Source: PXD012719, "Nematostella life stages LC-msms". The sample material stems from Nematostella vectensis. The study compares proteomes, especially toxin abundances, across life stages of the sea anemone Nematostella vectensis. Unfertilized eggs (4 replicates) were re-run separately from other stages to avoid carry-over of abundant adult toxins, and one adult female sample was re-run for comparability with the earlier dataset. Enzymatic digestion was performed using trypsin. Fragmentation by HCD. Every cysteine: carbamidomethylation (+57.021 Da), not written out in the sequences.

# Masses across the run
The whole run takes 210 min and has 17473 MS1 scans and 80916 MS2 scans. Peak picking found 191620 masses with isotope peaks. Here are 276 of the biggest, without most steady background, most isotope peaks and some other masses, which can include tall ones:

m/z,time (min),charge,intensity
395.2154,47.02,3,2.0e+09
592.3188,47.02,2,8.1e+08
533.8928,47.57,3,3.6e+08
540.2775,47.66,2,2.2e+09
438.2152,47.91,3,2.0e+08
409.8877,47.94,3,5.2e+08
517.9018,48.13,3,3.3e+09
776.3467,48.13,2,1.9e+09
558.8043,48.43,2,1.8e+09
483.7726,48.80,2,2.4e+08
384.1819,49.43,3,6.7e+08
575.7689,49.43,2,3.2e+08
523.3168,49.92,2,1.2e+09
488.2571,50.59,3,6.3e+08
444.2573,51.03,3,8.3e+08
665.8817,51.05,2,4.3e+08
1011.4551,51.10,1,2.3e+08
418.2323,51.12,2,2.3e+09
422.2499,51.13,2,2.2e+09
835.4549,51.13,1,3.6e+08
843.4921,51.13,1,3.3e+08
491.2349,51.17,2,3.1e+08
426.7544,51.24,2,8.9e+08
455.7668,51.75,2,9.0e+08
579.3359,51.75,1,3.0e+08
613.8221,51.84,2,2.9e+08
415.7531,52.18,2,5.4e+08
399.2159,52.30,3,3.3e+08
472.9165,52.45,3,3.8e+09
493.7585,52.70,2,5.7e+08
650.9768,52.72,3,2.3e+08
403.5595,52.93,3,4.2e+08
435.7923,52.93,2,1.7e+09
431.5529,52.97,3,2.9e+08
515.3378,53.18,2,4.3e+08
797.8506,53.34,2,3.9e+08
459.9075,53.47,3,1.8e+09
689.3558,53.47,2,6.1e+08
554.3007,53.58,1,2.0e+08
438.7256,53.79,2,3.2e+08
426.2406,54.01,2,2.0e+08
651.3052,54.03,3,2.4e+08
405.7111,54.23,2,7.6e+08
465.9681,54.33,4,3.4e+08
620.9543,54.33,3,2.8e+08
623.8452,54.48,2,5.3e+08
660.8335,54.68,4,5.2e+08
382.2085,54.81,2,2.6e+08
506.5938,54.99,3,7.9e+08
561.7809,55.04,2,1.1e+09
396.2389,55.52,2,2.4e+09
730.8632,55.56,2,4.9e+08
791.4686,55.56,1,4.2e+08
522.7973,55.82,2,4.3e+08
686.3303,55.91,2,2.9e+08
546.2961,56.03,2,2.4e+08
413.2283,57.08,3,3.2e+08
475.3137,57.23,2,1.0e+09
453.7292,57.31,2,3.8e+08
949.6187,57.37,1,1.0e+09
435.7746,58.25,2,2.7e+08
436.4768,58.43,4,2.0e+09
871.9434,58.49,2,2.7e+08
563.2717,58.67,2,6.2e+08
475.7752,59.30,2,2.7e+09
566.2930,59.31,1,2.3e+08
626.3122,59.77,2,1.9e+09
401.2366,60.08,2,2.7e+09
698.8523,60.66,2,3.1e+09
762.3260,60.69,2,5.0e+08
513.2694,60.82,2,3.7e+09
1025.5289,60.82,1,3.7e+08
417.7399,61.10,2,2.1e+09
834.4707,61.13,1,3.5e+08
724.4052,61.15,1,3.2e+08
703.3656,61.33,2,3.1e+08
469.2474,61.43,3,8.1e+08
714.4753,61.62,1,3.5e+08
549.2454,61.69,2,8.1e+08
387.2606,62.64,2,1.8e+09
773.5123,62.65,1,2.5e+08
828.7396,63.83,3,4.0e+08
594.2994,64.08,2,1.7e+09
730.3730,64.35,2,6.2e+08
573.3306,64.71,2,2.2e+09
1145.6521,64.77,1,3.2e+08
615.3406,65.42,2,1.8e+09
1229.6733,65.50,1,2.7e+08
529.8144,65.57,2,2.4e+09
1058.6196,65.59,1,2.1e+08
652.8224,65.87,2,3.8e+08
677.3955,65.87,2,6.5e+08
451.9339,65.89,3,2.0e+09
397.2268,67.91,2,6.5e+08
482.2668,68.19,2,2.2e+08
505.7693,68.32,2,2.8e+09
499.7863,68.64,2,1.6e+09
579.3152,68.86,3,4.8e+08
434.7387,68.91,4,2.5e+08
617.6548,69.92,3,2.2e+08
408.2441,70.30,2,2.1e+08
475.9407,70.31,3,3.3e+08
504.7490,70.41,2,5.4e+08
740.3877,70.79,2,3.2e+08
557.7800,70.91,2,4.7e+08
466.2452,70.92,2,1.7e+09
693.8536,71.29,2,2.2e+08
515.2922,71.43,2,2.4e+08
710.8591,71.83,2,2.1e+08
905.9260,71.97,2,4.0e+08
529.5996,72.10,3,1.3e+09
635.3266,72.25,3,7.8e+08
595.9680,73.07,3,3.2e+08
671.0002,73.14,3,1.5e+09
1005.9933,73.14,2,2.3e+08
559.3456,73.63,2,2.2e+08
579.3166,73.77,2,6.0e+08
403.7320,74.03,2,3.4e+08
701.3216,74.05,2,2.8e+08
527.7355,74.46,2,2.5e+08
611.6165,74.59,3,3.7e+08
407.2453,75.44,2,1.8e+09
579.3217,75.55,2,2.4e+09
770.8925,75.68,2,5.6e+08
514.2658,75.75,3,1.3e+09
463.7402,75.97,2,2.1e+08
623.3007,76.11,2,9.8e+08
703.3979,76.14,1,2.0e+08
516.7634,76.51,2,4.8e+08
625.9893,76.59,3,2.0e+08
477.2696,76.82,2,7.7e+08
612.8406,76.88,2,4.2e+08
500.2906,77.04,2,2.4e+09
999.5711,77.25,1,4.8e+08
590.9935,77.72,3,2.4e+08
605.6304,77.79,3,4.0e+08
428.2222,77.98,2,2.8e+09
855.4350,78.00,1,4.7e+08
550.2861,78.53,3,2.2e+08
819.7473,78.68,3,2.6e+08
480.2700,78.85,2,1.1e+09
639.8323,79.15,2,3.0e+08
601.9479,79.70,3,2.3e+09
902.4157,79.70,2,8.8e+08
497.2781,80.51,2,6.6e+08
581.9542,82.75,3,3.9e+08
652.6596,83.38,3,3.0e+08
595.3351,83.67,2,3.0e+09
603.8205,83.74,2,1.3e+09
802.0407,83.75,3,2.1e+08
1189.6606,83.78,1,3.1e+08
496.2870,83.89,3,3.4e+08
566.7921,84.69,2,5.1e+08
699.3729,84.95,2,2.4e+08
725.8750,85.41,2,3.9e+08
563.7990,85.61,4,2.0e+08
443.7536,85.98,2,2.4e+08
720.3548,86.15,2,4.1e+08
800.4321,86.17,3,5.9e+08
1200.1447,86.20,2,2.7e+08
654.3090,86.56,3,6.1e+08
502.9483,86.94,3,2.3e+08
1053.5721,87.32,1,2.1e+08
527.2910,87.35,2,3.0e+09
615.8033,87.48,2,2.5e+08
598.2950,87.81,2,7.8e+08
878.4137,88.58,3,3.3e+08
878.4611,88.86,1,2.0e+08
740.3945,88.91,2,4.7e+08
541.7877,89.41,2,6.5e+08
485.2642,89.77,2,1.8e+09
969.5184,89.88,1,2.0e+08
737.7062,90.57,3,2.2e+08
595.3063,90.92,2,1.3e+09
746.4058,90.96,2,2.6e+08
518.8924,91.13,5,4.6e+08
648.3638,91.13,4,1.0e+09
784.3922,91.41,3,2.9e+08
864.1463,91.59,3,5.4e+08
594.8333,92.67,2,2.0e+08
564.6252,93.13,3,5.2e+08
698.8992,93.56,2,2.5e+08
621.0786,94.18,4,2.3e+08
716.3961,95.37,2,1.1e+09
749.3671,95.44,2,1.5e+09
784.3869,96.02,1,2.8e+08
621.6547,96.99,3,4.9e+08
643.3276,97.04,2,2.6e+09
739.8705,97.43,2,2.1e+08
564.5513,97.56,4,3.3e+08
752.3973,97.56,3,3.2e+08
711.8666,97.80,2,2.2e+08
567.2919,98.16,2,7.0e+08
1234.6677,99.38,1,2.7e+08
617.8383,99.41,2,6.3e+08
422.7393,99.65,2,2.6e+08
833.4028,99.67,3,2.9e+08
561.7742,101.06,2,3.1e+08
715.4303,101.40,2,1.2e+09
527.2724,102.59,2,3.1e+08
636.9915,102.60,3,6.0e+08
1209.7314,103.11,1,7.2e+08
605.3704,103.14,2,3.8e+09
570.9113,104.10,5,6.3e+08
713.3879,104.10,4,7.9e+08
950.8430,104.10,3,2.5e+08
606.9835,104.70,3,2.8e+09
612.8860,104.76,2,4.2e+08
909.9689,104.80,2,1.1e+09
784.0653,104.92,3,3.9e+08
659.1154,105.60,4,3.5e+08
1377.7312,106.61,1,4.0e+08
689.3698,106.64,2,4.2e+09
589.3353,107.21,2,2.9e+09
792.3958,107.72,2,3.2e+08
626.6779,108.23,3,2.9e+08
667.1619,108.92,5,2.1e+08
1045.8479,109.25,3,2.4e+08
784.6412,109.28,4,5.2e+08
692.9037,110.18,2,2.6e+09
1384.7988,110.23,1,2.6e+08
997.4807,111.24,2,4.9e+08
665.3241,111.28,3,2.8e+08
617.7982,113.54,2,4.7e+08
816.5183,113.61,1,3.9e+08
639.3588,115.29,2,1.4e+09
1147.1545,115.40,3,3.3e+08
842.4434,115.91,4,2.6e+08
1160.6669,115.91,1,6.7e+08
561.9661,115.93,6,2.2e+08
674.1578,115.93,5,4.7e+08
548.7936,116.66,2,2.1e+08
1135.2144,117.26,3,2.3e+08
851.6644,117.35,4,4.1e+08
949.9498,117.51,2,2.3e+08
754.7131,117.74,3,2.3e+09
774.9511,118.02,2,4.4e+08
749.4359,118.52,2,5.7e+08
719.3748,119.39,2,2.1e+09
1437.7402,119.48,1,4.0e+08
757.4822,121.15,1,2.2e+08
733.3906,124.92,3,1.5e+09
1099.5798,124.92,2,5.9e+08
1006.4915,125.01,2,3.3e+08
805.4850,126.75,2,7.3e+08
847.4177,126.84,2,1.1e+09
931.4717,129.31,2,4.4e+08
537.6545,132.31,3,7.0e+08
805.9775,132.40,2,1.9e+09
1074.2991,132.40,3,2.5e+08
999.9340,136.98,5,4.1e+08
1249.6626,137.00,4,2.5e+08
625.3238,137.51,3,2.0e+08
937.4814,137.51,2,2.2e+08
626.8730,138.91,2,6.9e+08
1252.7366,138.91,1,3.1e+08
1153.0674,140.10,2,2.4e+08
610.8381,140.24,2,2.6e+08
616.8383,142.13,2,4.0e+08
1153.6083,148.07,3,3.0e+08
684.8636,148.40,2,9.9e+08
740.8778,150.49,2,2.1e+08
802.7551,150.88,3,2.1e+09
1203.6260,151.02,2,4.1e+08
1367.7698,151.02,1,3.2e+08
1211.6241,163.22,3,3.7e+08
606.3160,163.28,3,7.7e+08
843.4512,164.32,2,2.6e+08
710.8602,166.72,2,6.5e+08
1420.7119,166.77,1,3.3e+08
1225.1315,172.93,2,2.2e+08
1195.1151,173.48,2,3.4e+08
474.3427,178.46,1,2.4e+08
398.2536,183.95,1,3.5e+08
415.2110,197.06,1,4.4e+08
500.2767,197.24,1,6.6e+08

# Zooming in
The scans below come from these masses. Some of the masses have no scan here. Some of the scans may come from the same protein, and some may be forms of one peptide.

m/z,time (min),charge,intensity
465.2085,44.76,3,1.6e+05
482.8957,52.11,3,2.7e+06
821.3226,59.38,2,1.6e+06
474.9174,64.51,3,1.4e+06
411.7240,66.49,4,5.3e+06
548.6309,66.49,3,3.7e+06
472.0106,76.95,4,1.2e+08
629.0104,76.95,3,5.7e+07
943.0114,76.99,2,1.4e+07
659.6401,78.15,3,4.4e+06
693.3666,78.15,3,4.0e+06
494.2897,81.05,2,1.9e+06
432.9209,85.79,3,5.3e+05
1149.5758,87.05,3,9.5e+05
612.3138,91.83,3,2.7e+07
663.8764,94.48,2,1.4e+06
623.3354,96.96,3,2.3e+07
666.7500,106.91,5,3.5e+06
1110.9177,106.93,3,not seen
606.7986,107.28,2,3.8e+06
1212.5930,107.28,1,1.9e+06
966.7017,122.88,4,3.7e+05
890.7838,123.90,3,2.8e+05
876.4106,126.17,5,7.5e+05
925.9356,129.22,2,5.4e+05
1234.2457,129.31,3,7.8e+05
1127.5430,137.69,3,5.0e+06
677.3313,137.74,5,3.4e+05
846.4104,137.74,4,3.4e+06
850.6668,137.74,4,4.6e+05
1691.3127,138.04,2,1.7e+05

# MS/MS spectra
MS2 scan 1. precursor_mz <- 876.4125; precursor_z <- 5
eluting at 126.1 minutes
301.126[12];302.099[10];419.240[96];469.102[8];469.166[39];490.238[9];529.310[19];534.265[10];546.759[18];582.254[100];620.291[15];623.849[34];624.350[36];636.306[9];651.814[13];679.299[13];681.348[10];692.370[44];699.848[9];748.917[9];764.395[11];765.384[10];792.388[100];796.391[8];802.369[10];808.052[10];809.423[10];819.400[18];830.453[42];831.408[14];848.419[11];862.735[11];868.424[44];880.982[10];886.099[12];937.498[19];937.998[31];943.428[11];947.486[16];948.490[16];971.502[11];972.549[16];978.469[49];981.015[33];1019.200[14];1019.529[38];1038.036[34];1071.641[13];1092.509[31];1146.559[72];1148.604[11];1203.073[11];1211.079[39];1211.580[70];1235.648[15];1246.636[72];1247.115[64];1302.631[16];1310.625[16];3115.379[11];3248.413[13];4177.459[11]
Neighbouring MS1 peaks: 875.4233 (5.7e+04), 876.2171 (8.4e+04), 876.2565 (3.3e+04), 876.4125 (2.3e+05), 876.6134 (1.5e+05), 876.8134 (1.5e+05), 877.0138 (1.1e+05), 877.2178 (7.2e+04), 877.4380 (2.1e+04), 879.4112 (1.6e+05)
Peptide: SHEDLPIWNFDGSSTAQAEGCNSDVYLHPINIFKDPFR with an M+1 precursor
Chance of being right: 0.99
Ion assignments: [(301.126, "int(WN)"), (419.240, "y3"), (469.166, "b4"), (534.265, "y4"), (546.759, "b9^2"), (582.254, "b5"), (620.291, "b10^2"), (623.849, "y10^2"), (624.350, "y10^2 isotope"), (679.299, "b6"), (692.370, "y11^2"), (748.917, "y12^2"), (764.395, "a7"), (792.388, "b7"), (809.423, "y6"), (830.453, "y13^2"), (831.408, "y21^3"), (937.498, "y15^2"), (937.998, "y15^2 isotope"), (943.428, "b17^2"), (978.469, "b8"), (981.015, "y16^2"), (1019.529, "y8-NH3"), (1038.036, "y17^2"), (1092.509, "b9"), (1146.559, "y19^2"), (1211.079, "y20^2"), (1211.580, "y20^2 isotope"), (1310.625, "y22^2")]

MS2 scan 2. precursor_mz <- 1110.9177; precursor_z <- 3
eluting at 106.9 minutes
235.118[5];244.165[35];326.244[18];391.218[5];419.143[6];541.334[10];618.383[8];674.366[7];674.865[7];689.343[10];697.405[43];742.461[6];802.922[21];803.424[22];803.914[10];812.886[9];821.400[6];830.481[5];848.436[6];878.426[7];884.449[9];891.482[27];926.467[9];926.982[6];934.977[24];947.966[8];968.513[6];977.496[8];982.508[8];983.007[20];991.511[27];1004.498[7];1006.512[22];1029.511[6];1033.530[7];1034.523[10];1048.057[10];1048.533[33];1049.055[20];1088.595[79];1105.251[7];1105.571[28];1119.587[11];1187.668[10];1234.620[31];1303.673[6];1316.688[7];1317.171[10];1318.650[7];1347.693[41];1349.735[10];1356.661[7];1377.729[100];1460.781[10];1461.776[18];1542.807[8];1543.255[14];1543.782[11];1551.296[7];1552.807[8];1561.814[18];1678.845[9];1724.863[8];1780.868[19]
Peptide: VKPHRPWFGIEQEYTLLDIDGHPLGWPK with an M+2 precursor
Chance of being right: 0.90
Ion assignments: [(235.118, "int(PH)"), (244.165, "y2"), (391.218, "int(PHR)"), (618.383, "b5"), (674.366, "b11^2"), (674.865, "b11^2 isotope"), (697.405, "y6"), (802.922, "b13^2"), (803.424, "b13^2 isotope"), (884.449, "b14^2"), (891.482, "y8"), (926.467, "b15-NH3^2"), (934.977, "b15^2"), (982.508, "b16-H2O^2"), (983.007, "b16-NH3^2"), (991.511, "b16^2"), (1006.512, "y9"), (1034.523, "y26^3"), (1048.057, "b17^2"), (1088.595, "b9-NH3"), (1105.571, "b18^2"), (1119.587, "y10"), (1234.620, "y11"), (1316.688, "b22^2"), (1347.693, "y12"), (1356.661, "b23-NH3^2"), (1460.781, "y13"), (1461.776, "y13 isotope"), (1551.296, "y26^2"), (1561.814, "y14")]

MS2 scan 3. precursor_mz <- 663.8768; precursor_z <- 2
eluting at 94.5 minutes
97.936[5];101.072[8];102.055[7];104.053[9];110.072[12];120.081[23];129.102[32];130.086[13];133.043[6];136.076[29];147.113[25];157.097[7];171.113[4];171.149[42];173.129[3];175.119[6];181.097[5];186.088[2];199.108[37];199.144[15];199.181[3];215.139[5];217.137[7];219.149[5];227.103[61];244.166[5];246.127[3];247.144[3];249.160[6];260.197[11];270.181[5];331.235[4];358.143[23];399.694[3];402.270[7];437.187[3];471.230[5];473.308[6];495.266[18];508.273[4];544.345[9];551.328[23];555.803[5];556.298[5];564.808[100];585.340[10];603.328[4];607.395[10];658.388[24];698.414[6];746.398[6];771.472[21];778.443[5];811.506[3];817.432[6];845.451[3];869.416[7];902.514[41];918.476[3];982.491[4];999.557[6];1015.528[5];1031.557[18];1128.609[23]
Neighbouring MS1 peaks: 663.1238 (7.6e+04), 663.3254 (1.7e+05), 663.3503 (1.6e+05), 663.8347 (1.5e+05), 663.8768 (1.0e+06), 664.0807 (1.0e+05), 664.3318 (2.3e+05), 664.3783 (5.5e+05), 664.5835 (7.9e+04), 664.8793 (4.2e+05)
Peptide: VVPEMLNAAAALK
Chance of being right: 0.99
Ion assignments: [(102.055, "imm E"), (104.053, "imm M"), (129.102, "y1-H2O"), (130.086, "y1-NH3"), (147.113, "y1"), (171.149, "a2"), (186.088, "int(NA)"), (199.108, "int(PE-CO)"), (199.144, "b2"), (227.103, "int(PE)"), (260.197, "y2"), (331.235, "y3"), (358.143, "int(PEM)"), (402.270, "y4"), (471.230, "int(PEML)"), (473.308, "y5"), (544.345, "y6"), (555.803, "y11-H2O^2"), (556.298, "y11-NH3^2"), (564.808, "y11^2"), (658.388, "y7"), (771.472, "y8"), (902.514, "y9"), (1031.557, "y10"), (1128.609, "y11")]

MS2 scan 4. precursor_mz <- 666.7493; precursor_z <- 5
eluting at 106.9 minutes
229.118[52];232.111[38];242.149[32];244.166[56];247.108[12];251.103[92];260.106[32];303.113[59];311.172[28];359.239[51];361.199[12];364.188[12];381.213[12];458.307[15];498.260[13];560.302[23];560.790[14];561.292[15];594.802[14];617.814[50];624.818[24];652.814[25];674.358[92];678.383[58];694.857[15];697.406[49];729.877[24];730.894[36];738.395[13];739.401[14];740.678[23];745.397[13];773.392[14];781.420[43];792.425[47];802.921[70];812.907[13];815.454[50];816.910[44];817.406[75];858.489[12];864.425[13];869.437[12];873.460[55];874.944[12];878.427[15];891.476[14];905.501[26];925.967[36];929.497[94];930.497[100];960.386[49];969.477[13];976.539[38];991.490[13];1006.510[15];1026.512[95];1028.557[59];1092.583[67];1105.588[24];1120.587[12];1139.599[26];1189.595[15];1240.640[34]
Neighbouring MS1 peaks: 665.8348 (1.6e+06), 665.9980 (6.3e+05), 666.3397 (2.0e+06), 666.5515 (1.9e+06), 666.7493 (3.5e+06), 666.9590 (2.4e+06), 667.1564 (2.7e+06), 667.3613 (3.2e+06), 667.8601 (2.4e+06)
Peptide: VKPHRPWFGIEQEYTLLDIDGHPLGWPK with an M+1 precursor
Chance of being right: 0.90
Ion assignments: [(244.166, "y2"), (560.302, "y10^2"), (617.814, "y11^2"), (674.358, "b11^2"), (697.406, "y6"), (729.877, "b12-NH3^2"), (730.894, "y13^2"), (738.395, "b12^2"), (781.420, "y14^2"), (802.921, "b13^2"), (891.476, "y8"), (925.967, "b15-H2O^2"), (991.490, "y17^2"), (1006.510, "y9"), (1105.588, "b9")]

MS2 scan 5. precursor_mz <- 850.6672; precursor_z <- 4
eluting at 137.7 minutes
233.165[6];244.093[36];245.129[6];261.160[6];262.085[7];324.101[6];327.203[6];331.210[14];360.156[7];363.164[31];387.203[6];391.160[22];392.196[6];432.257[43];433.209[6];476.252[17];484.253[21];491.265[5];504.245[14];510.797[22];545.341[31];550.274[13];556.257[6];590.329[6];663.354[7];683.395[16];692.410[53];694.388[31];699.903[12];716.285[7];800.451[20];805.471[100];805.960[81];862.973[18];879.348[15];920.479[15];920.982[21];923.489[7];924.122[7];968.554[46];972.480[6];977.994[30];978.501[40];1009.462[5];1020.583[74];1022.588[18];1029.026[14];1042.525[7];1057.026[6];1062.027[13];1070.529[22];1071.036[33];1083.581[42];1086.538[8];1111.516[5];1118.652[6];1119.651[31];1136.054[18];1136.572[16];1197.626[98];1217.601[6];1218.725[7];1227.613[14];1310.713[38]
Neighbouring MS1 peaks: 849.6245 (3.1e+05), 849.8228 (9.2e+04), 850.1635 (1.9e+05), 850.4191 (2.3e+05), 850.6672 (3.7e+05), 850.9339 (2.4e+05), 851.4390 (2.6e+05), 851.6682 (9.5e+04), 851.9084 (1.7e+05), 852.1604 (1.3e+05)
Peptide: LLYCLWTCM[Oxidation]GQDDDPFFVVPTKPLPPDR with an M+3 precursor
Chance of being right: 0.55
Next best: LLYCLW[Oxidation]TCMGQDDDPFFVVPTKPLPPDR with an M+3 precursor, probability 0.25; LLYCLWTCM[Oxidation]GQ[Deamidated]DDDPFFVVPTKPLPPDR with an M+2 precursor, probability 0.05
Ion assignments, assuming the first: [(327.203, "int(PTK)"), (360.156, "int(DPF)"), (387.203, "y3"), (392.196, "int(PFF)"), (484.253, "y4"), (491.265, "int(PFFV)"), (510.797, "y9^2"), (550.274, "b4"), (663.354, "b5"), (683.395, "y12^2"), (694.388, "y6"), (805.471, "y14^2"), (862.973, "y15^2"), (920.479, "y16^2"), (920.982, "y16^2 isotope"), (977.994, "y17^2"), (978.501, "y17^2 isotope"), (1020.583, "y9"), (1062.027, "y19-NH3^2"), (1070.529, "y19^2"), (1071.036, "y19^2 isotope"), (1119.651, "y10"), (1218.725, "y11")]

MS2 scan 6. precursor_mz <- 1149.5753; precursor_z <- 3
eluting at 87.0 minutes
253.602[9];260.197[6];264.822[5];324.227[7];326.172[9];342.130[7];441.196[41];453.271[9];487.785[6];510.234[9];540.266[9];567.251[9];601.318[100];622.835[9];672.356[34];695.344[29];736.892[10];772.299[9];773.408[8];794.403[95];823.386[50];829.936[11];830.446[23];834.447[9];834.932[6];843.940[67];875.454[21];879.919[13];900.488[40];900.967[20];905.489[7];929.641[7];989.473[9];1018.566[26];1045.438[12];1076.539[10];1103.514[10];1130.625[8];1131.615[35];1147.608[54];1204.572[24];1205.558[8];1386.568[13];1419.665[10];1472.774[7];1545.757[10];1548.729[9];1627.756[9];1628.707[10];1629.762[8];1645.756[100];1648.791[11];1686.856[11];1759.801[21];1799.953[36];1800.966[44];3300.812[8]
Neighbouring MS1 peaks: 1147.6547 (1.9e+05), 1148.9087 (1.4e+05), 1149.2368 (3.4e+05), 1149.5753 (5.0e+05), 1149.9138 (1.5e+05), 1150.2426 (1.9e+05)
Peptide: not identified

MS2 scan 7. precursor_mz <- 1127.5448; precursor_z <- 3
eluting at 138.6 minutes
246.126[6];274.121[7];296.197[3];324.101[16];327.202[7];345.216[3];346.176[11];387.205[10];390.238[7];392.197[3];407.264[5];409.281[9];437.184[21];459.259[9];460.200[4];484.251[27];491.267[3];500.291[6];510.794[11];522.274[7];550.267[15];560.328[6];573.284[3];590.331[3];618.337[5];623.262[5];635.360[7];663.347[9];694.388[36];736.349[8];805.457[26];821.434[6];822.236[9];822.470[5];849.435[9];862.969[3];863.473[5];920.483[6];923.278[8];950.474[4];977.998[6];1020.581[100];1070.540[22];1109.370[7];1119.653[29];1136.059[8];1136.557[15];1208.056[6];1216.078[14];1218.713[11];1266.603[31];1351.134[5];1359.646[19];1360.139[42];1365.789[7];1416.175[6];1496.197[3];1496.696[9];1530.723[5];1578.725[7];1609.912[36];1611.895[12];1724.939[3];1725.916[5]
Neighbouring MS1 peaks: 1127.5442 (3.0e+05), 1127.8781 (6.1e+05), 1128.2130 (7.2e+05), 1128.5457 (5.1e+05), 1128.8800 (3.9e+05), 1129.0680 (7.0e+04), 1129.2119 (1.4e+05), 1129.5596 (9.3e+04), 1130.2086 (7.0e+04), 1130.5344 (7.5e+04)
Peptide: LLYCLWTCMGQDDDPFFVVPTKPLPPDR
Chance of being right: 0.99
Ion assignments: [(246.126, "int(CL-CO)"), (274.121, "int(CL)"), (296.197, "int(VVP)"), (324.101, "int(YC)"), (327.202, "int(PTK)"), (387.205, "y3"), (390.238, "b3"), (392.197, "int(PFF)"), (437.184, "int(LYC)"), (460.200, "int(CLW)"), (484.251, "y4"), (491.267, "int(PFFV)"), (510.794, "y9^2"), (522.274, "a4"), (550.267, "b4"), (560.328, "y10^2"), (590.331, "int(PFFVV)"), (623.262, "int(YCLW)"), (635.360, "a5"), (663.347, "b5"), (694.388, "y6"), (805.457, "y14^2"), (821.434, "a6"), (822.470, "y7"), (849.435, "b6"), (862.969, "y15^2"), (863.473, "y15^2 isotope"), (920.483, "y16^2"), (950.474, "b7"), (977.998, "y17^2"), (1020.581, "y9"), (1070.540, "y19^2"), (1119.653, "y10"), (1136.059, "y20^2"), (1136.557, "y20^2 isotope"), (1216.078, "y21^2"), (1218.713, "y11"), (1266.603, "y22^2"), (1351.134, "y23-NH3^2"), (1359.646, "y23^2"), (1360.139, "y23^2 isotope"), (1365.789, "y12"), (1416.175, "y24^2"), (1496.197, "y25^2"), (1609.912, "y14"), (1724.939, "y15")]

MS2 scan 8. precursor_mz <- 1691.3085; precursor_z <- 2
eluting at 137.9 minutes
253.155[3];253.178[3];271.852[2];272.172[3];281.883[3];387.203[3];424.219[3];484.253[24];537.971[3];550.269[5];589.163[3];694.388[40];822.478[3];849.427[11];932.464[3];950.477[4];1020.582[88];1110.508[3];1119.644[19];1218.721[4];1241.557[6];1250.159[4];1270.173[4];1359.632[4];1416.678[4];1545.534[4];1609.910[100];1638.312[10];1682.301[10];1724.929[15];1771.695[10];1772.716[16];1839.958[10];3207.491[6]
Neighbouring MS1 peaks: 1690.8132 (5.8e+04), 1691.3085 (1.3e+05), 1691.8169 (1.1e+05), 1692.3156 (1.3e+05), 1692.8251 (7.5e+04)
Peptide: LLYCLWTCMGQDDDPFFVVPTKPLPPDR with an M+1 precursor
Chance of being right: 0.95
Ion assignments: [(387.203, "y3"), (484.253, "y4"), (550.269, "b4"), (694.388, "y6"), (822.478, "y7"), (849.427, "b6"), (932.464, "b7-H2O"), (950.477, "b7"), (1020.582, "y9"), (1110.508, "b8"), (1119.644, "y10"), (1218.721, "y11"), (1241.557, "b9"), (1359.632, "y23^2"), (1609.910, "y14"), (1682.301, "precursor-NH3^2"), (1724.929, "y15"), (1771.695, "b14"), (1839.958, "y16")]

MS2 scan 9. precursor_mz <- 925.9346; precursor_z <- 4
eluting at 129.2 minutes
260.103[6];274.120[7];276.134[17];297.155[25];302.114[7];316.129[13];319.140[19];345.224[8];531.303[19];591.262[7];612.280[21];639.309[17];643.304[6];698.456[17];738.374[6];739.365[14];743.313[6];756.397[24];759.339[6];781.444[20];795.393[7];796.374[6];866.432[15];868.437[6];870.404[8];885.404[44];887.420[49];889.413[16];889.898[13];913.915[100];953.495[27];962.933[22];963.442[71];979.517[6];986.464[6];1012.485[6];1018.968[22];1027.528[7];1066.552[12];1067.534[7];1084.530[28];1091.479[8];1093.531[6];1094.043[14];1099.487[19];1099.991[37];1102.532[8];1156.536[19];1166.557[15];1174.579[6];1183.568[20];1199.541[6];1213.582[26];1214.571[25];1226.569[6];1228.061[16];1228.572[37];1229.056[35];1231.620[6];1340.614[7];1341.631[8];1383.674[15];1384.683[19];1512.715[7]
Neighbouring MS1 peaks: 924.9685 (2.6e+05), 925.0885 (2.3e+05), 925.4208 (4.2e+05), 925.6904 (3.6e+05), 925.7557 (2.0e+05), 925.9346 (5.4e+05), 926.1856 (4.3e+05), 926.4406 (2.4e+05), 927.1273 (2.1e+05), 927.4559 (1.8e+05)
Peptide: IAGTNAEVMPAQWEFQVGPCEGIEMGDHLWVAR with an M+2 precursor
Chance of being right: 0.85
Next best: IAGTNAEVMPAQWEFQ[Deamidated]VGPCEGIEMGDHLWVAR with an M+1 precursor, probability 0.05
Deamidation and a 13C precursor both add about 1 Da.
Ion assignments, assuming the first: [(276.134, "int(FQ)"), (297.155, "int(PAQ)"), (316.129, "int(WE)"), (345.224, "y3"), (531.303, "y4"), (639.309, "b7-H2O"), (738.374, "b8-H2O"), (739.365, "b8-NH3"), (756.397, "b8"), (759.339, "int(PAQWEF)"), (781.444, "y6"), (870.404, "b9-NH3"), (885.404, "y15^2"), (887.420, "b9"), (913.915, "y16^2"), (953.495, "y8"), (963.442, "y17^2"), (1018.968, "y18-NH3^2"), (1084.530, "y9"), (1156.536, "y20-H2O^2"), (1166.557, "b12-NH3"), (1183.568, "b12"), (1213.582, "y10"), (1383.674, "y12"), (1384.683, "y12 isotope"), (1512.715, "y13")]

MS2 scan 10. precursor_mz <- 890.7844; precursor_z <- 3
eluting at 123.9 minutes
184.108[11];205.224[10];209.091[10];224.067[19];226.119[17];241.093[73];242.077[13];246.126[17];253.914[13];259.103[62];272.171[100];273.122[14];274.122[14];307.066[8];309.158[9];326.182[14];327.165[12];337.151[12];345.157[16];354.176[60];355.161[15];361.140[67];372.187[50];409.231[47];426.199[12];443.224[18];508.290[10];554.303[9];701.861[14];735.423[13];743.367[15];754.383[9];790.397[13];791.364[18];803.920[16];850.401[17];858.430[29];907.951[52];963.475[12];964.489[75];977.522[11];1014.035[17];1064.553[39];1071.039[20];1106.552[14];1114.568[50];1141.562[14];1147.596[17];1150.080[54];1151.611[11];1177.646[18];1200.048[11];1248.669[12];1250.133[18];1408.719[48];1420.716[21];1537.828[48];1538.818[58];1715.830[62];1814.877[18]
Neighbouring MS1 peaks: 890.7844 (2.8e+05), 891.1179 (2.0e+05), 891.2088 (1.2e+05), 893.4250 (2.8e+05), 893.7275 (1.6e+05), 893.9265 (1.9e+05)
Peptide: [Carbamyl]-QSLASNVLVGSYCALSNQGGLVHPR
Chance of being right: 0.85
Next best: something else, probability 0.15
Ion assignments: [(241.093, "b2-H2O"), (242.077, "b2-NH3"), (259.103, "b2"), (272.171, "y2"), (345.157, "int(CAL)"), (354.176, "b3-H2O"), (355.161, "b3-NH3"), (372.187, "b3"), (409.231, "y3"), (426.199, "b4-NH3"), (443.224, "b4"), (508.290, "y4"), (735.423, "y7"), (743.367, "b7"), (858.430, "y16^2"), (907.951, "y17^2"), (964.489, "y18^2"), (977.522, "y9"), (1014.035, "y19^2"), (1064.553, "y10"), (1071.039, "y20^2"), (1114.568, "y21^2"), (1141.562, "y22-NH3^2"), (1150.080, "y22^2"), (1177.646, "y11"), (1248.669, "y12"), (1250.133, "y24^2"), (1408.719, "y13"), (1715.830, "y16"), (1814.877, "y17")]

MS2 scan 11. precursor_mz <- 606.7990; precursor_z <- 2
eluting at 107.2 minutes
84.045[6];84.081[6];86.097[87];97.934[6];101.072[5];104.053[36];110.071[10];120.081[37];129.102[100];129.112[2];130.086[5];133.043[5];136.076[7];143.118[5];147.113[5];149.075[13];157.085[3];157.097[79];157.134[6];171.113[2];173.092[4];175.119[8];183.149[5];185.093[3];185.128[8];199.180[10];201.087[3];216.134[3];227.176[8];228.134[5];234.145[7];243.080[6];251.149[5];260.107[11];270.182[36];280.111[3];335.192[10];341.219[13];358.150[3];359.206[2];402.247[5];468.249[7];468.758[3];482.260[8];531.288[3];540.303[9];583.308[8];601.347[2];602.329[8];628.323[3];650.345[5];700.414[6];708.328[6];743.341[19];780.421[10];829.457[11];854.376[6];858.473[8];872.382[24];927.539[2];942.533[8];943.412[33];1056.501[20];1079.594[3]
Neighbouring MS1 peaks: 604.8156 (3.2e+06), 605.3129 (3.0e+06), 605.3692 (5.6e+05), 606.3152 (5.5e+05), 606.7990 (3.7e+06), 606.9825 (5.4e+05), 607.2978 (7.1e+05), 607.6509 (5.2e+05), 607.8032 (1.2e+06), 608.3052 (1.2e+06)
Peptide: [Carbamyl]-ILAECTFTSK
Chance of being right: 0.90
Ion assignments: [(84.045, "imm E-H2O"), (84.081, "imm K-NH3"), (86.097, "imm L/I"), (120.081, "imm F"), (129.102, "a1"), (130.086, "y1-NH3"), (133.043, "imm C(cam)"), (147.113, "y1"), (157.097, "b1"), (157.134, "int(LA-CO)"), (173.092, "int(AE-CO)"), (185.128, "int(LA)"), (201.087, "int(AE)"), (216.134, "y2-H2O"), (234.145, "y2"), (270.182, "b2"), (335.192, "y3"), (341.219, "b3"), (482.260, "y4"), (583.308, "y5"), (743.341, "y6"), (854.376, "y7-H2O"), (872.382, "y7"), (943.412, "y8"), (1056.501, "y9")]

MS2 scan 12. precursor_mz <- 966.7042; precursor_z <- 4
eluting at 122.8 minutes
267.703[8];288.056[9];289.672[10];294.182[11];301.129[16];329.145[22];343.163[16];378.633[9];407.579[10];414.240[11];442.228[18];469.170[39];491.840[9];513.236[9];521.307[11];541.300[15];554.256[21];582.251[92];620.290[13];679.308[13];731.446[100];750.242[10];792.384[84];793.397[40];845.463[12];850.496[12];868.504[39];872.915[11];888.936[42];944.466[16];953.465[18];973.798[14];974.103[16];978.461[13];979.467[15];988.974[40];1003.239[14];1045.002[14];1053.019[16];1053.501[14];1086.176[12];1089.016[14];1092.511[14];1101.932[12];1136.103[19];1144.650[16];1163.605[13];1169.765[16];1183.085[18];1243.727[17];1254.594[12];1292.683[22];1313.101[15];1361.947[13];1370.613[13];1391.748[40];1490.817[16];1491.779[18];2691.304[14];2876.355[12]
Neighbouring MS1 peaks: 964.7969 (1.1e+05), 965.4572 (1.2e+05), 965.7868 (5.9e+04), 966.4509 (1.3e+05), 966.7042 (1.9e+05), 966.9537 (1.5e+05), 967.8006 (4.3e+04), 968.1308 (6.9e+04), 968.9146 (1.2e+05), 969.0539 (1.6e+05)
Peptide: SHEDLPIWNFDGSSTAQAEGCNSDVYLHPINIFK with an M+2 precursor
Chance of being right: 0.95
Ion assignments: [(294.182, "y2"), (301.129, "int(WN)"), (329.145, "int(QAE)"), (469.170, "b4"), (521.307, "y4"), (554.256, "a5"), (582.251, "b5"), (620.290, "b10^2"), (679.308, "b6"), (731.446, "y6"), (792.384, "b7"), (868.504, "y7"), (888.936, "y15^2"), (944.466, "y16-H2O^2"), (953.465, "y16^2"), (978.461, "b8"), (979.467, "b8 isotope"), (988.974, "y17^2"), (1053.019, "y18^2"), (1092.511, "b9"), (1144.650, "y9"), (1243.727, "y10"), (1254.594, "y23^2")]

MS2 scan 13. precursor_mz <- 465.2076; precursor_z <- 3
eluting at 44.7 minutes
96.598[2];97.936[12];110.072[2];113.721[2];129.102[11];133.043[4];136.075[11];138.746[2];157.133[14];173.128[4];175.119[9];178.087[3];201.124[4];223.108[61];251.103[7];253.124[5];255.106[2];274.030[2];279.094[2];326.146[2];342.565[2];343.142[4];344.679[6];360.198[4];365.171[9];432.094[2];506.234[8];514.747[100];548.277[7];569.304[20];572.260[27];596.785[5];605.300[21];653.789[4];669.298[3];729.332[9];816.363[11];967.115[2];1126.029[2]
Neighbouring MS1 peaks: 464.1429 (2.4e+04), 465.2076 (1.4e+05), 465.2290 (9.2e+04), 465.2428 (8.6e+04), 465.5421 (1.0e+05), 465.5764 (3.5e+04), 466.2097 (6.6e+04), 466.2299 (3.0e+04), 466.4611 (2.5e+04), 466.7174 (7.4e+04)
Peptide: SYDPNEGRDNAR
Chance of being right: 0.99
Ion assignments: [(136.075, "imm Y"), (175.119, "y1"), (223.108, "a2"), (251.103, "b2"), (344.679, "y6^2"), (360.198, "y3"), (506.234, "y9-NH3^2"), (514.747, "y9^2"), (572.260, "y10^2"), (653.789, "y11^2"), (669.298, "int(PNEGRD)")]

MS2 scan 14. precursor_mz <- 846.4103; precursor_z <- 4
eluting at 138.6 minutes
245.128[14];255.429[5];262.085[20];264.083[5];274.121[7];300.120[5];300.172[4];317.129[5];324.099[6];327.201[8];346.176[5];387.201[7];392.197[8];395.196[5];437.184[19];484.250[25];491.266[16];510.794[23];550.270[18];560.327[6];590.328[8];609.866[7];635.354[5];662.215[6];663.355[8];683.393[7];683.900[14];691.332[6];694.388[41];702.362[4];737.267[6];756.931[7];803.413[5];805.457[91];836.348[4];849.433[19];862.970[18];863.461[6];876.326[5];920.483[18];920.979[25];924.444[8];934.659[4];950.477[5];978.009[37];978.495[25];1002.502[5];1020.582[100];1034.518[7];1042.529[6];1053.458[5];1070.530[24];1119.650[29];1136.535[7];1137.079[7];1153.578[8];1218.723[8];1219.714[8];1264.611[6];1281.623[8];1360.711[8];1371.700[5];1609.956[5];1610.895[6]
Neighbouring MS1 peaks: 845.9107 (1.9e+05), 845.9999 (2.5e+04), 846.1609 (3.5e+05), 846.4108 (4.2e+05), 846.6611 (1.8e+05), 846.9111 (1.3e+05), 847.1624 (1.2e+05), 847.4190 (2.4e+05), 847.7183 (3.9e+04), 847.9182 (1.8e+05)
Peptide: LLYCLWTCMGQDDDPFFVVPTKPLPPDR with an M+2 precursor
Chance of being right: 0.98
Ion assignments: [(245.128, "int(PF)"), (262.085, "int(TC)"), (274.121, "int(CL)"), (300.172, "int(LW)"), (317.129, "int(MGQ)"), (324.099, "int(YC)"), (327.201, "int(PTK)"), (387.201, "y3"), (392.197, "int(PFF)"), (437.184, "int(LYC)"), (484.250, "y4"), (491.266, "int(PFFV)"), (510.794, "y9^2"), (550.270, "b4"), (560.327, "y10^2"), (609.866, "y11^2"), (635.354, "a5"), (663.355, "b5"), (683.393, "y12^2"), (683.900, "y12^2 isotope"), (694.388, "y6"), (756.931, "y13^2"), (805.457, "y14^2"), (849.433, "b6"), (862.970, "y15^2"), (920.483, "y16^2"), (920.979, "y16^2 isotope"), (950.477, "b7"), (978.009, "y17^2"), (1020.582, "y9"), (1070.530, "y19^2"), (1119.650, "y10"), (1218.723, "y11")]

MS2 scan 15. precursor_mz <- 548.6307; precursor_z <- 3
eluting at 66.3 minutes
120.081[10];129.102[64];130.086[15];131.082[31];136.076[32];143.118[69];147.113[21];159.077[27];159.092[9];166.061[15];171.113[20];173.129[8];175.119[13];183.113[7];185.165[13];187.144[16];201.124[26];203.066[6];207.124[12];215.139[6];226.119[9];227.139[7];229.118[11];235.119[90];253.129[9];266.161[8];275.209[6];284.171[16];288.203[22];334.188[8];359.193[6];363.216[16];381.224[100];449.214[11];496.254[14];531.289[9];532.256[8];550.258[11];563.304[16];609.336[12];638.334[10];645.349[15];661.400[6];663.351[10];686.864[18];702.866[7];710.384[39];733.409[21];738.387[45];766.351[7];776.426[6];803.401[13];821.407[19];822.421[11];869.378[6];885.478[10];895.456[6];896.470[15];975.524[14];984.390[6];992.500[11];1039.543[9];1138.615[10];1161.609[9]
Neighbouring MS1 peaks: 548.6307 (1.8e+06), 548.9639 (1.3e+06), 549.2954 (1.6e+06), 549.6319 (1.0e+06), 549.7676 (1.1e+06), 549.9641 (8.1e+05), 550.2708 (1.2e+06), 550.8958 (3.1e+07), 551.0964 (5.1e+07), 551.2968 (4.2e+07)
Peptide: SAIPHVDTITIDPHK
Chance of being right: 0.99
Ion assignments: [(129.102, "y1-H2O"), (130.086, "y1-NH3"), (131.082, "a2"), (147.113, "y1"), (159.077, "b2"), (266.161, "y2-H2O"), (284.171, "y2"), (334.188, "int(PHV)"), (363.216, "y3-H2O"), (381.224, "y3"), (449.214, "int(PHVD)"), (496.254, "y4"), (550.258, "int(PHVDT)"), (609.336, "y5"), (638.334, "y11^2"), (686.864, "y12^2"), (710.384, "y6"), (803.401, "b8-H2O"), (1039.543, "y9"), (1138.615, "y10")]

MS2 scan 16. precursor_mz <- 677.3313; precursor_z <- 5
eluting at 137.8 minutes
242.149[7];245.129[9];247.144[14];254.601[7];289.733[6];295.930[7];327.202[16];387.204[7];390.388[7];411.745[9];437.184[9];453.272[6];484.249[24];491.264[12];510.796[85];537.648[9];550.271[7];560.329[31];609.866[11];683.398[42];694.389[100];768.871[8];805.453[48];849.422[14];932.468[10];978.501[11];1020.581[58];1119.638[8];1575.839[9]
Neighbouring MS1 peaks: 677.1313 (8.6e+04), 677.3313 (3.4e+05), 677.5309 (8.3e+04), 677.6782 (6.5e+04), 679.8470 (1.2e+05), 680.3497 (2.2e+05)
Peptide: LLYCLWTCMGQDDDPFFVVPTKPLPPDR with an M+2 precursor
Chance of being right: 0.90
Ion assignments: [(245.129, "int(PF)"), (247.144, "int(FV)"), (327.202, "int(PTK)"), (387.204, "y3"), (411.745, "y7^2"), (437.184, "int(LYC)"), (453.272, "y8-H2O^2"), (484.249, "y4"), (491.264, "int(PFFV)"), (510.796, "y9^2"), (550.271, "b4"), (560.329, "y10^2"), (609.866, "y11^2"), (683.398, "y12^2"), (694.389, "y6"), (805.453, "y14^2"), (849.422, "b6"), (932.468, "b7-H2O"), (1020.581, "y9"), (1119.638, "y10")]

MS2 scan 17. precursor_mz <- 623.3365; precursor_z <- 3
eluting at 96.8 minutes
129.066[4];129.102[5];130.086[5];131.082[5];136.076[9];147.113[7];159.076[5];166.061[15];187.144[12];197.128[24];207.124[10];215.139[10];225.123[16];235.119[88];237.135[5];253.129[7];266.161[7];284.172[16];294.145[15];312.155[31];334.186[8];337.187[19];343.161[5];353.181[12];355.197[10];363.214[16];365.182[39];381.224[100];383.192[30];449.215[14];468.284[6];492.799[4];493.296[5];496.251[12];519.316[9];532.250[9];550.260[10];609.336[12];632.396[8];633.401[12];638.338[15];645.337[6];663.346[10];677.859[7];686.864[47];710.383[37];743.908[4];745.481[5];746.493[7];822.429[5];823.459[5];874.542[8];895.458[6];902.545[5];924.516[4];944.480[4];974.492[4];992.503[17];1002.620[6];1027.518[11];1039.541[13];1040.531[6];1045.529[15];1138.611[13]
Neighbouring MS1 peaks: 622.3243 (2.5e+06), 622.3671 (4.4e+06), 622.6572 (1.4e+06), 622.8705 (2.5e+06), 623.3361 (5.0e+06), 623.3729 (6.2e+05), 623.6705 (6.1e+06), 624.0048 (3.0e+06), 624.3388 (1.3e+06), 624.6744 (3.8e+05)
Against scan 15, this peptide measures about 224.12 Da heavier. Recurring here: scan 15's y2, y3, y4, y5, y6, y9, y10 and y11^2. Shifted by that mass: that scan's b2 to 383.192 (b4 here).
Peptide: [Gln->pyro-Glu]-QLSAIPHVDTITIDPHK
Chance of being right: 0.99
Ion assignments: [(129.102, "y1-H2O"), (130.086, "y1-NH3"), (131.082, "int(SA-CO)"), (147.113, "y1"), (159.076, "int(SA)"), (187.144, "int(TI-CO)"), (197.128, "a2"), (207.124, "int(PH-CO)"), (215.139, "int(TI)"), (225.123, "b2"), (235.119, "int(PH)"), (237.135, "int(HV)"), (266.161, "y2-H2O"), (284.172, "y2"), (294.145, "b3-H2O"), (312.155, "b3"), (334.186, "int(PHV)"), (355.197, "a4"), (363.214, "y3-H2O"), (365.182, "b4-H2O"), (381.224, "y3"), (383.192, "b4"), (449.215, "int(PHVD)"), (496.251, "y4"), (550.260, "int(PHVDT)"), (609.336, "y5"), (638.338, "y11^2"), (663.346, "int(PHVDTI)"), (710.383, "y6"), (823.459, "y7"), (924.516, "y8"), (944.480, "b9"), (1027.518, "b10-H2O"), (1039.541, "y9"), (1045.529, "b10"), (1138.611, "y10")]

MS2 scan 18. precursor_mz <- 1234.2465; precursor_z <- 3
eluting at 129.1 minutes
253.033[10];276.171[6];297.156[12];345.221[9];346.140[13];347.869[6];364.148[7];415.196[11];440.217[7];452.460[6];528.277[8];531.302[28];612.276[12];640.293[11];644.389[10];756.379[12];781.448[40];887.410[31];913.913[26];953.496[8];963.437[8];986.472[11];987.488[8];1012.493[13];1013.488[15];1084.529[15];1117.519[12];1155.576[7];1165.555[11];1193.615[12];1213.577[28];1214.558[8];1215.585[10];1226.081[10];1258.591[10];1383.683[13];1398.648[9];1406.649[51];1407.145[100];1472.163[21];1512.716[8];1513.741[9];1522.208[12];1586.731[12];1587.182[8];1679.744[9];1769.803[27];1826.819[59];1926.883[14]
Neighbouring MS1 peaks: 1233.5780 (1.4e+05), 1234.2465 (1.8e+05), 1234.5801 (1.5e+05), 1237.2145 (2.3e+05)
Peptide: IAGTNAEVMPAQWEFQVGPCEGIEMGDHLWVAR with an M+2 precursor
Chance of being right: 0.98
Ion assignments: [(297.156, "int(PAQ)"), (345.221, "y3"), (440.217, "b5-NH3"), (528.277, "b6"), (531.302, "y4"), (612.276, "int(PAQWE)"), (640.293, "b7-NH3"), (644.389, "y5"), (756.379, "b8"), (781.448, "y6"), (913.913, "y16^2"), (953.496, "y8"), (963.437, "y17^2"), (1084.529, "y9"), (1165.555, "y20^2"), (1213.577, "y10"), (1258.591, "y21^2"), (1383.683, "y12"), (1406.649, "y24^2"), (1407.145, "y24^2 isotope"), (1472.163, "y25^2"), (1512.716, "y13"), (1769.803, "y15"), (1826.819, "y16")]

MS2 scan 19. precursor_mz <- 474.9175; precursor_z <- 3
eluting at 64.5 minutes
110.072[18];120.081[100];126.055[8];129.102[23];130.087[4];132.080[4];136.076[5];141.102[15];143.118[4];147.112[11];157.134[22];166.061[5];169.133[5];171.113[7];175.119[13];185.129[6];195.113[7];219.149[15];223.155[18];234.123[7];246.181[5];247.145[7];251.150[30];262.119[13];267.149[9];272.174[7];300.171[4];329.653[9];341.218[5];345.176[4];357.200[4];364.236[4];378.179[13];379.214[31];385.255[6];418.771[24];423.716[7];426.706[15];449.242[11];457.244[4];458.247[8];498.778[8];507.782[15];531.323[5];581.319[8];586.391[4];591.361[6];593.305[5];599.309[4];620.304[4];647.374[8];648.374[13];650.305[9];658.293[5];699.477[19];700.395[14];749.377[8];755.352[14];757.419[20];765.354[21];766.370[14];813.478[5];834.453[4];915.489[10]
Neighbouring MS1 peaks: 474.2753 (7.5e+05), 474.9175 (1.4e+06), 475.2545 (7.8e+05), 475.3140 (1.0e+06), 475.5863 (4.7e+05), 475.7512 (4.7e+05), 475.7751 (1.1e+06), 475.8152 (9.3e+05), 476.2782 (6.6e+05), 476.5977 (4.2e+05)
Peptide: GGFFVGTPEKVER
Chance of being right: 0.99
Ion assignments: [(120.081, "imm F"), (175.119, "y1"), (234.123, "a3"), (262.119, "b3"), (379.214, "y6^2"), (449.242, "y8-H2O^2"), (458.247, "y8^2"), (498.778, "y9-H2O^2"), (507.782, "y9^2"), (531.323, "y4"), (581.319, "y10^2"), (757.419, "y6"), (915.489, "y8")]

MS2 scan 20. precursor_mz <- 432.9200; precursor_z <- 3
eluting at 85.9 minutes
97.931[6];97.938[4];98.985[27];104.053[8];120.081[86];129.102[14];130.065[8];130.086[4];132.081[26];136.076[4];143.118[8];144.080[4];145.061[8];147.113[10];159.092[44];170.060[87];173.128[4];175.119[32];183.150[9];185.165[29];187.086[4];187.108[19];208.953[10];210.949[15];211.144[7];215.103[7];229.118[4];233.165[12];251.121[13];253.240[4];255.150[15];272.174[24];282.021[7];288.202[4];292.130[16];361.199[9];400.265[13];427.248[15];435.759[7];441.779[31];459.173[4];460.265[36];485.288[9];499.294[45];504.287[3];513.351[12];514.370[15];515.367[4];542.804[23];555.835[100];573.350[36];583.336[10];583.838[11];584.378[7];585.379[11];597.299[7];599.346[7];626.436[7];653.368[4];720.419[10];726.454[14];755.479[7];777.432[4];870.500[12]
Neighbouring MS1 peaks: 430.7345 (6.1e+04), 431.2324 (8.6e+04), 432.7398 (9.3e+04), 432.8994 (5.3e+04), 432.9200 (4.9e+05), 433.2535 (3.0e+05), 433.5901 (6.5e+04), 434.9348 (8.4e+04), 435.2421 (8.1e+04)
Peptide: WIDRPDLLIR
Chance of being right: 0.99
Ion assignments: [(159.092, "imm W"), (175.119, "y1"), (272.174, "a2"), (288.202, "y2"), (427.248, "precursor-NH3^3"), (441.779, "y7^2"), (499.294, "y8^2"), (514.370, "y4"), (555.835, "y9^2"), (726.454, "y6")]

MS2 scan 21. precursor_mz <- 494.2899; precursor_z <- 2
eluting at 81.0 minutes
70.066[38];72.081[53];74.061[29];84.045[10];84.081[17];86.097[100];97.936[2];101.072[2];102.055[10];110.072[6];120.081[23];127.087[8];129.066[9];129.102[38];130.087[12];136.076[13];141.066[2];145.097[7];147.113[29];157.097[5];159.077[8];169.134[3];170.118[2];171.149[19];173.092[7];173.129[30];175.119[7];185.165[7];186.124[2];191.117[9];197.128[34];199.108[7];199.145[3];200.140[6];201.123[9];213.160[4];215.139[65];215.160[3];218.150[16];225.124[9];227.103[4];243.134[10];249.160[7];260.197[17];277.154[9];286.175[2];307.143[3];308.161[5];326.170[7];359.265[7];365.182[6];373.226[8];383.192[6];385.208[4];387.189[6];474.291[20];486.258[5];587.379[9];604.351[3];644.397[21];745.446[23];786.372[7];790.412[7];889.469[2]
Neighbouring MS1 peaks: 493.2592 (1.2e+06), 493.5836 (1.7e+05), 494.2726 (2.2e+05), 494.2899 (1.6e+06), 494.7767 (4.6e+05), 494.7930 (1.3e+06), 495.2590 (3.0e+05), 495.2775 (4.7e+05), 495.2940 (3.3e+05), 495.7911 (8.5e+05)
Peptide: EITGIDVLK
Chance of being right: 0.99
Ion assignments: [(72.081, "imm V"), (74.061, "imm T"), (84.045, "imm E-H2O"), (84.081, "imm K-NH3"), (86.097, "imm L/I"), (102.055, "a1"), (129.102, "y1-H2O"), (130.087, "y1-NH3"), (141.066, "int(TG-H2O)"), (147.113, "y1"), (159.077, "int(TG)"), (185.165, "int(VL-CO)"), (213.160, "int(VL)"), (215.139, "a2"), (225.124, "b2-H2O"), (243.134, "b2"), (260.197, "y2"), (326.170, "b3-H2O"), (359.265, "y3"), (373.226, "y7^2"), (383.192, "b4-H2O"), (385.208, "int(GIDV)"), (387.189, "int(TGID)"), (474.291, "y4"), (587.379, "y5"), (644.397, "y6"), (745.446, "y7")]

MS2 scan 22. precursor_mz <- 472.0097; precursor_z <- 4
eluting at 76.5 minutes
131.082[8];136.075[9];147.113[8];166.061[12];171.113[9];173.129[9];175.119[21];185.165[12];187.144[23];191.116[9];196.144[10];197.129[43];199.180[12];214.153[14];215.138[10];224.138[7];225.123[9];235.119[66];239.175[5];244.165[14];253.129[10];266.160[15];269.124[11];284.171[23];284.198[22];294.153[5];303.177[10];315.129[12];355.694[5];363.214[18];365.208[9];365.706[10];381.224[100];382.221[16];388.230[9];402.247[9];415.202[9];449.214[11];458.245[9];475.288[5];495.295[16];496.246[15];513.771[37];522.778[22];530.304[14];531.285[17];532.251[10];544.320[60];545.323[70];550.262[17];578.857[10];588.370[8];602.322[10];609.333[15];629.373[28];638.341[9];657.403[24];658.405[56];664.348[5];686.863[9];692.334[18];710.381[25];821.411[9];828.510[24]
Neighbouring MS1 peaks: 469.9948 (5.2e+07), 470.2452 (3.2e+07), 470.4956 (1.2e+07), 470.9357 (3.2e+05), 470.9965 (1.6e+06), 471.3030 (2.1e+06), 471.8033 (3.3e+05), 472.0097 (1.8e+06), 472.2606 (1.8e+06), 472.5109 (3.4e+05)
Relative to scan 17, the neutral mass is about 17.02 Da heavier. Shared peaks include scan 17's y1, y2, y3, y4, y5, y6 and y11^2.
Peptide: QLSAIPHVDTITIDPHK
Chance of being right: 0.99
Ion assignments: [(147.113, "y1"), (191.116, "y3^2"), (214.153, "a2"), (224.138, "b2-H2O"), (225.123, "b2-NH3"), (266.160, "y2-H2O"), (284.171, "y2"), (355.694, "y6^2"), (363.214, "y3-H2O"), (365.208, "b7-H2O^2"), (381.224, "y3"), (449.214, "int(PHVD)"), (458.245, "y12^3"), (495.295, "b5-H2O"), (496.246, "y4"), (522.778, "b10-H2O^2"), (550.262, "int(PHVDT)"), (609.333, "y5"), (638.341, "y11^2"), (686.863, "y12^2"), (710.381, "y6")]

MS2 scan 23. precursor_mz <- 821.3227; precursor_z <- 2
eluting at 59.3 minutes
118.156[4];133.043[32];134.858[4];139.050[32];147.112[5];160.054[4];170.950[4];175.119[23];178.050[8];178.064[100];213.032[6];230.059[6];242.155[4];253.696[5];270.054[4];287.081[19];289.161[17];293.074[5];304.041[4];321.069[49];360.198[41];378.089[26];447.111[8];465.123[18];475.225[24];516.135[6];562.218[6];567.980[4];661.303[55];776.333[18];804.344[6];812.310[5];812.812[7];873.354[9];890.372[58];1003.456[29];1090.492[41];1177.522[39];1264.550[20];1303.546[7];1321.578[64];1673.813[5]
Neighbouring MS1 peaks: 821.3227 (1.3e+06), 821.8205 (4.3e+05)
Peptide: CCGSSSINDWDANR
Chance of being right: 0.99
Ion assignments: [(133.043, "a1"), (175.119, "y1"), (289.161, "y2"), (293.074, "a2"), (321.069, "b2"), (360.198, "y3"), (378.089, "b3"), (447.111, "b4-H2O"), (465.123, "b4"), (475.225, "y4"), (661.303, "y5"), (776.333, "y6"), (812.310, "precursor-H2O^2"), (812.812, "precursor-NH3^2"), (873.354, "y7-NH3"), (890.372, "y7"), (1003.456, "y8"), (1090.492, "y9"), (1177.522, "y10"), (1264.550, "y11"), (1321.578, "y12")]

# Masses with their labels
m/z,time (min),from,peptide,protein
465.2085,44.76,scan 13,SYDPNEGRDNAR,Glutamine synthetase (A7S6S5)
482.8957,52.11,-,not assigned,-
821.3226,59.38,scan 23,CCGSSSINDWDANR,Tetraspanin (A7S6C1)
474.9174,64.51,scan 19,GGFFVGTPEKVER,AB hydrolase-1 domain-containing protein (A7RFZ6)
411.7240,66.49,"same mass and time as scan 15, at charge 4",SAIPHVDTITIDPHK,Uncharacterized protein (A7T892)
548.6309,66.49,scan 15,SAIPHVDTITIDPHK,Uncharacterized protein (A7T892)
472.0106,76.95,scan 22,QLSAIPHVDTITIDPHK,Uncharacterized protein (A7T892)
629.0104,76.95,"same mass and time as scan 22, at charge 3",QLSAIPHVDTITIDPHK,Uncharacterized protein (A7T892)
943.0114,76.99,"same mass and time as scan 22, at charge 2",QLSAIPHVDTITIDPHK,Uncharacterized protein (A7T892)
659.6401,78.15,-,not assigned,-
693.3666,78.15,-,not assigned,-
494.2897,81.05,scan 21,EITGIDVLK,AB hydrolase-1 domain-containing protein (A7RFZ6)
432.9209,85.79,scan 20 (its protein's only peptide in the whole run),WIDRPDLLIR,L-fucose kinase (A7SAS0) (rests on one peptide)
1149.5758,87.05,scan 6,not assigned,-
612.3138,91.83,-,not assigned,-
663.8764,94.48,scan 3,VVPEMLNAAAALK,AB hydrolase-1 domain-containing protein (A7RFZ6)
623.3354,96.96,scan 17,[Gln->pyro-Glu]-QLSAIPHVDTITIDPHK,Uncharacterized protein (A7T892)
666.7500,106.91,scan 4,VKPHRPWFGIEQEYTLLDIDGHPLGWPK with an M+1 precursor,Glutamine synthetase (A7S6S5)
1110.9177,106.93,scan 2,VKPHRPWFGIEQEYTLLDIDGHPLGWPK with an M+2 precursor,Glutamine synthetase (A7S6S5)
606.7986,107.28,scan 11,[Carbamyl]-ILAECTFTSK,Uncharacterized protein (A7T892)
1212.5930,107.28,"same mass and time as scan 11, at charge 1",[Carbamyl]-ILAECTFTSK,Uncharacterized protein (A7T892)
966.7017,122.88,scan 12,SHEDLPIWNFDGSSTAQAEGCNSDVYLHPINIFK with an M+2 precursor,Glutamine synthetase (A7S6S5)
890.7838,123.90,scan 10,[Carbamyl]-QSLASNVLVGSYCALSNQGGLVHPR,EIF6
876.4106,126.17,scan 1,SHEDLPIWNFDGSSTAQAEGCNSDVYLHPINIFKDPFR with an M+1 precursor,Glutamine synthetase (A7S6S5)
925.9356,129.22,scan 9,IAGTNAEVMPAQWEFQVGPCEGIEMGDHLWVAR with an M+2 precursor,Glutamine synthetase (A7S6S5)
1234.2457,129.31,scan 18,IAGTNAEVMPAQWEFQVGPCEGIEMGDHLWVAR with an M+2 precursor,Glutamine synthetase (A7S6S5)
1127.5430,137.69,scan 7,LLYCLWTCMGQDDDPFFVVPTKPLPPDR,Uncharacterized protein (A7T892)
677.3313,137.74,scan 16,LLYCLWTCMGQDDDPFFVVPTKPLPPDR with an M+2 precursor,Uncharacterized protein (A7T892)
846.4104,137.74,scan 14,LLYCLWTCMGQDDDPFFVVPTKPLPPDR with an M+2 precursor,Uncharacterized protein (A7T892)
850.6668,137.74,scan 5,LLYCLWTCM[Oxidation]GQDDDPFFVVPTKPLPPDR with an M+3 precursor (modification uncertain),Uncharacterized protein (A7T892)
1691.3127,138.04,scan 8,LLYCLWTCMGQDDDPFFVVPTKPLPPDR with an M+1 precursor,Uncharacterized protein (A7T892)

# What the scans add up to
- Scans 1, 2, 4, 9, 12, 13 and 18: 5 peptides of Glutamine synthetase (NEMVEDRAFT_v1g243257, A7S6S5). These scans cover residues 54-91, 127-154, 193-225 and 290-301 of its 368 residues.
- Scans 3, 19 and 21: 3 peptides of AB hydrolase-1 domain-containing protein (NEMVEDRAFT_v1g237970, A7RFZ6). These scans cover residues 99-111, 212-220 and 421-433 of its 548 residues.
- Scans 5, 7, 8, 11, 14, 15, 16, 17 and 22: 4 peptides of Uncharacterized protein (NEMVEDRAFT_v1g60834, A7T892). These scans cover residues 406-422 and 493-530 of its 585 residues.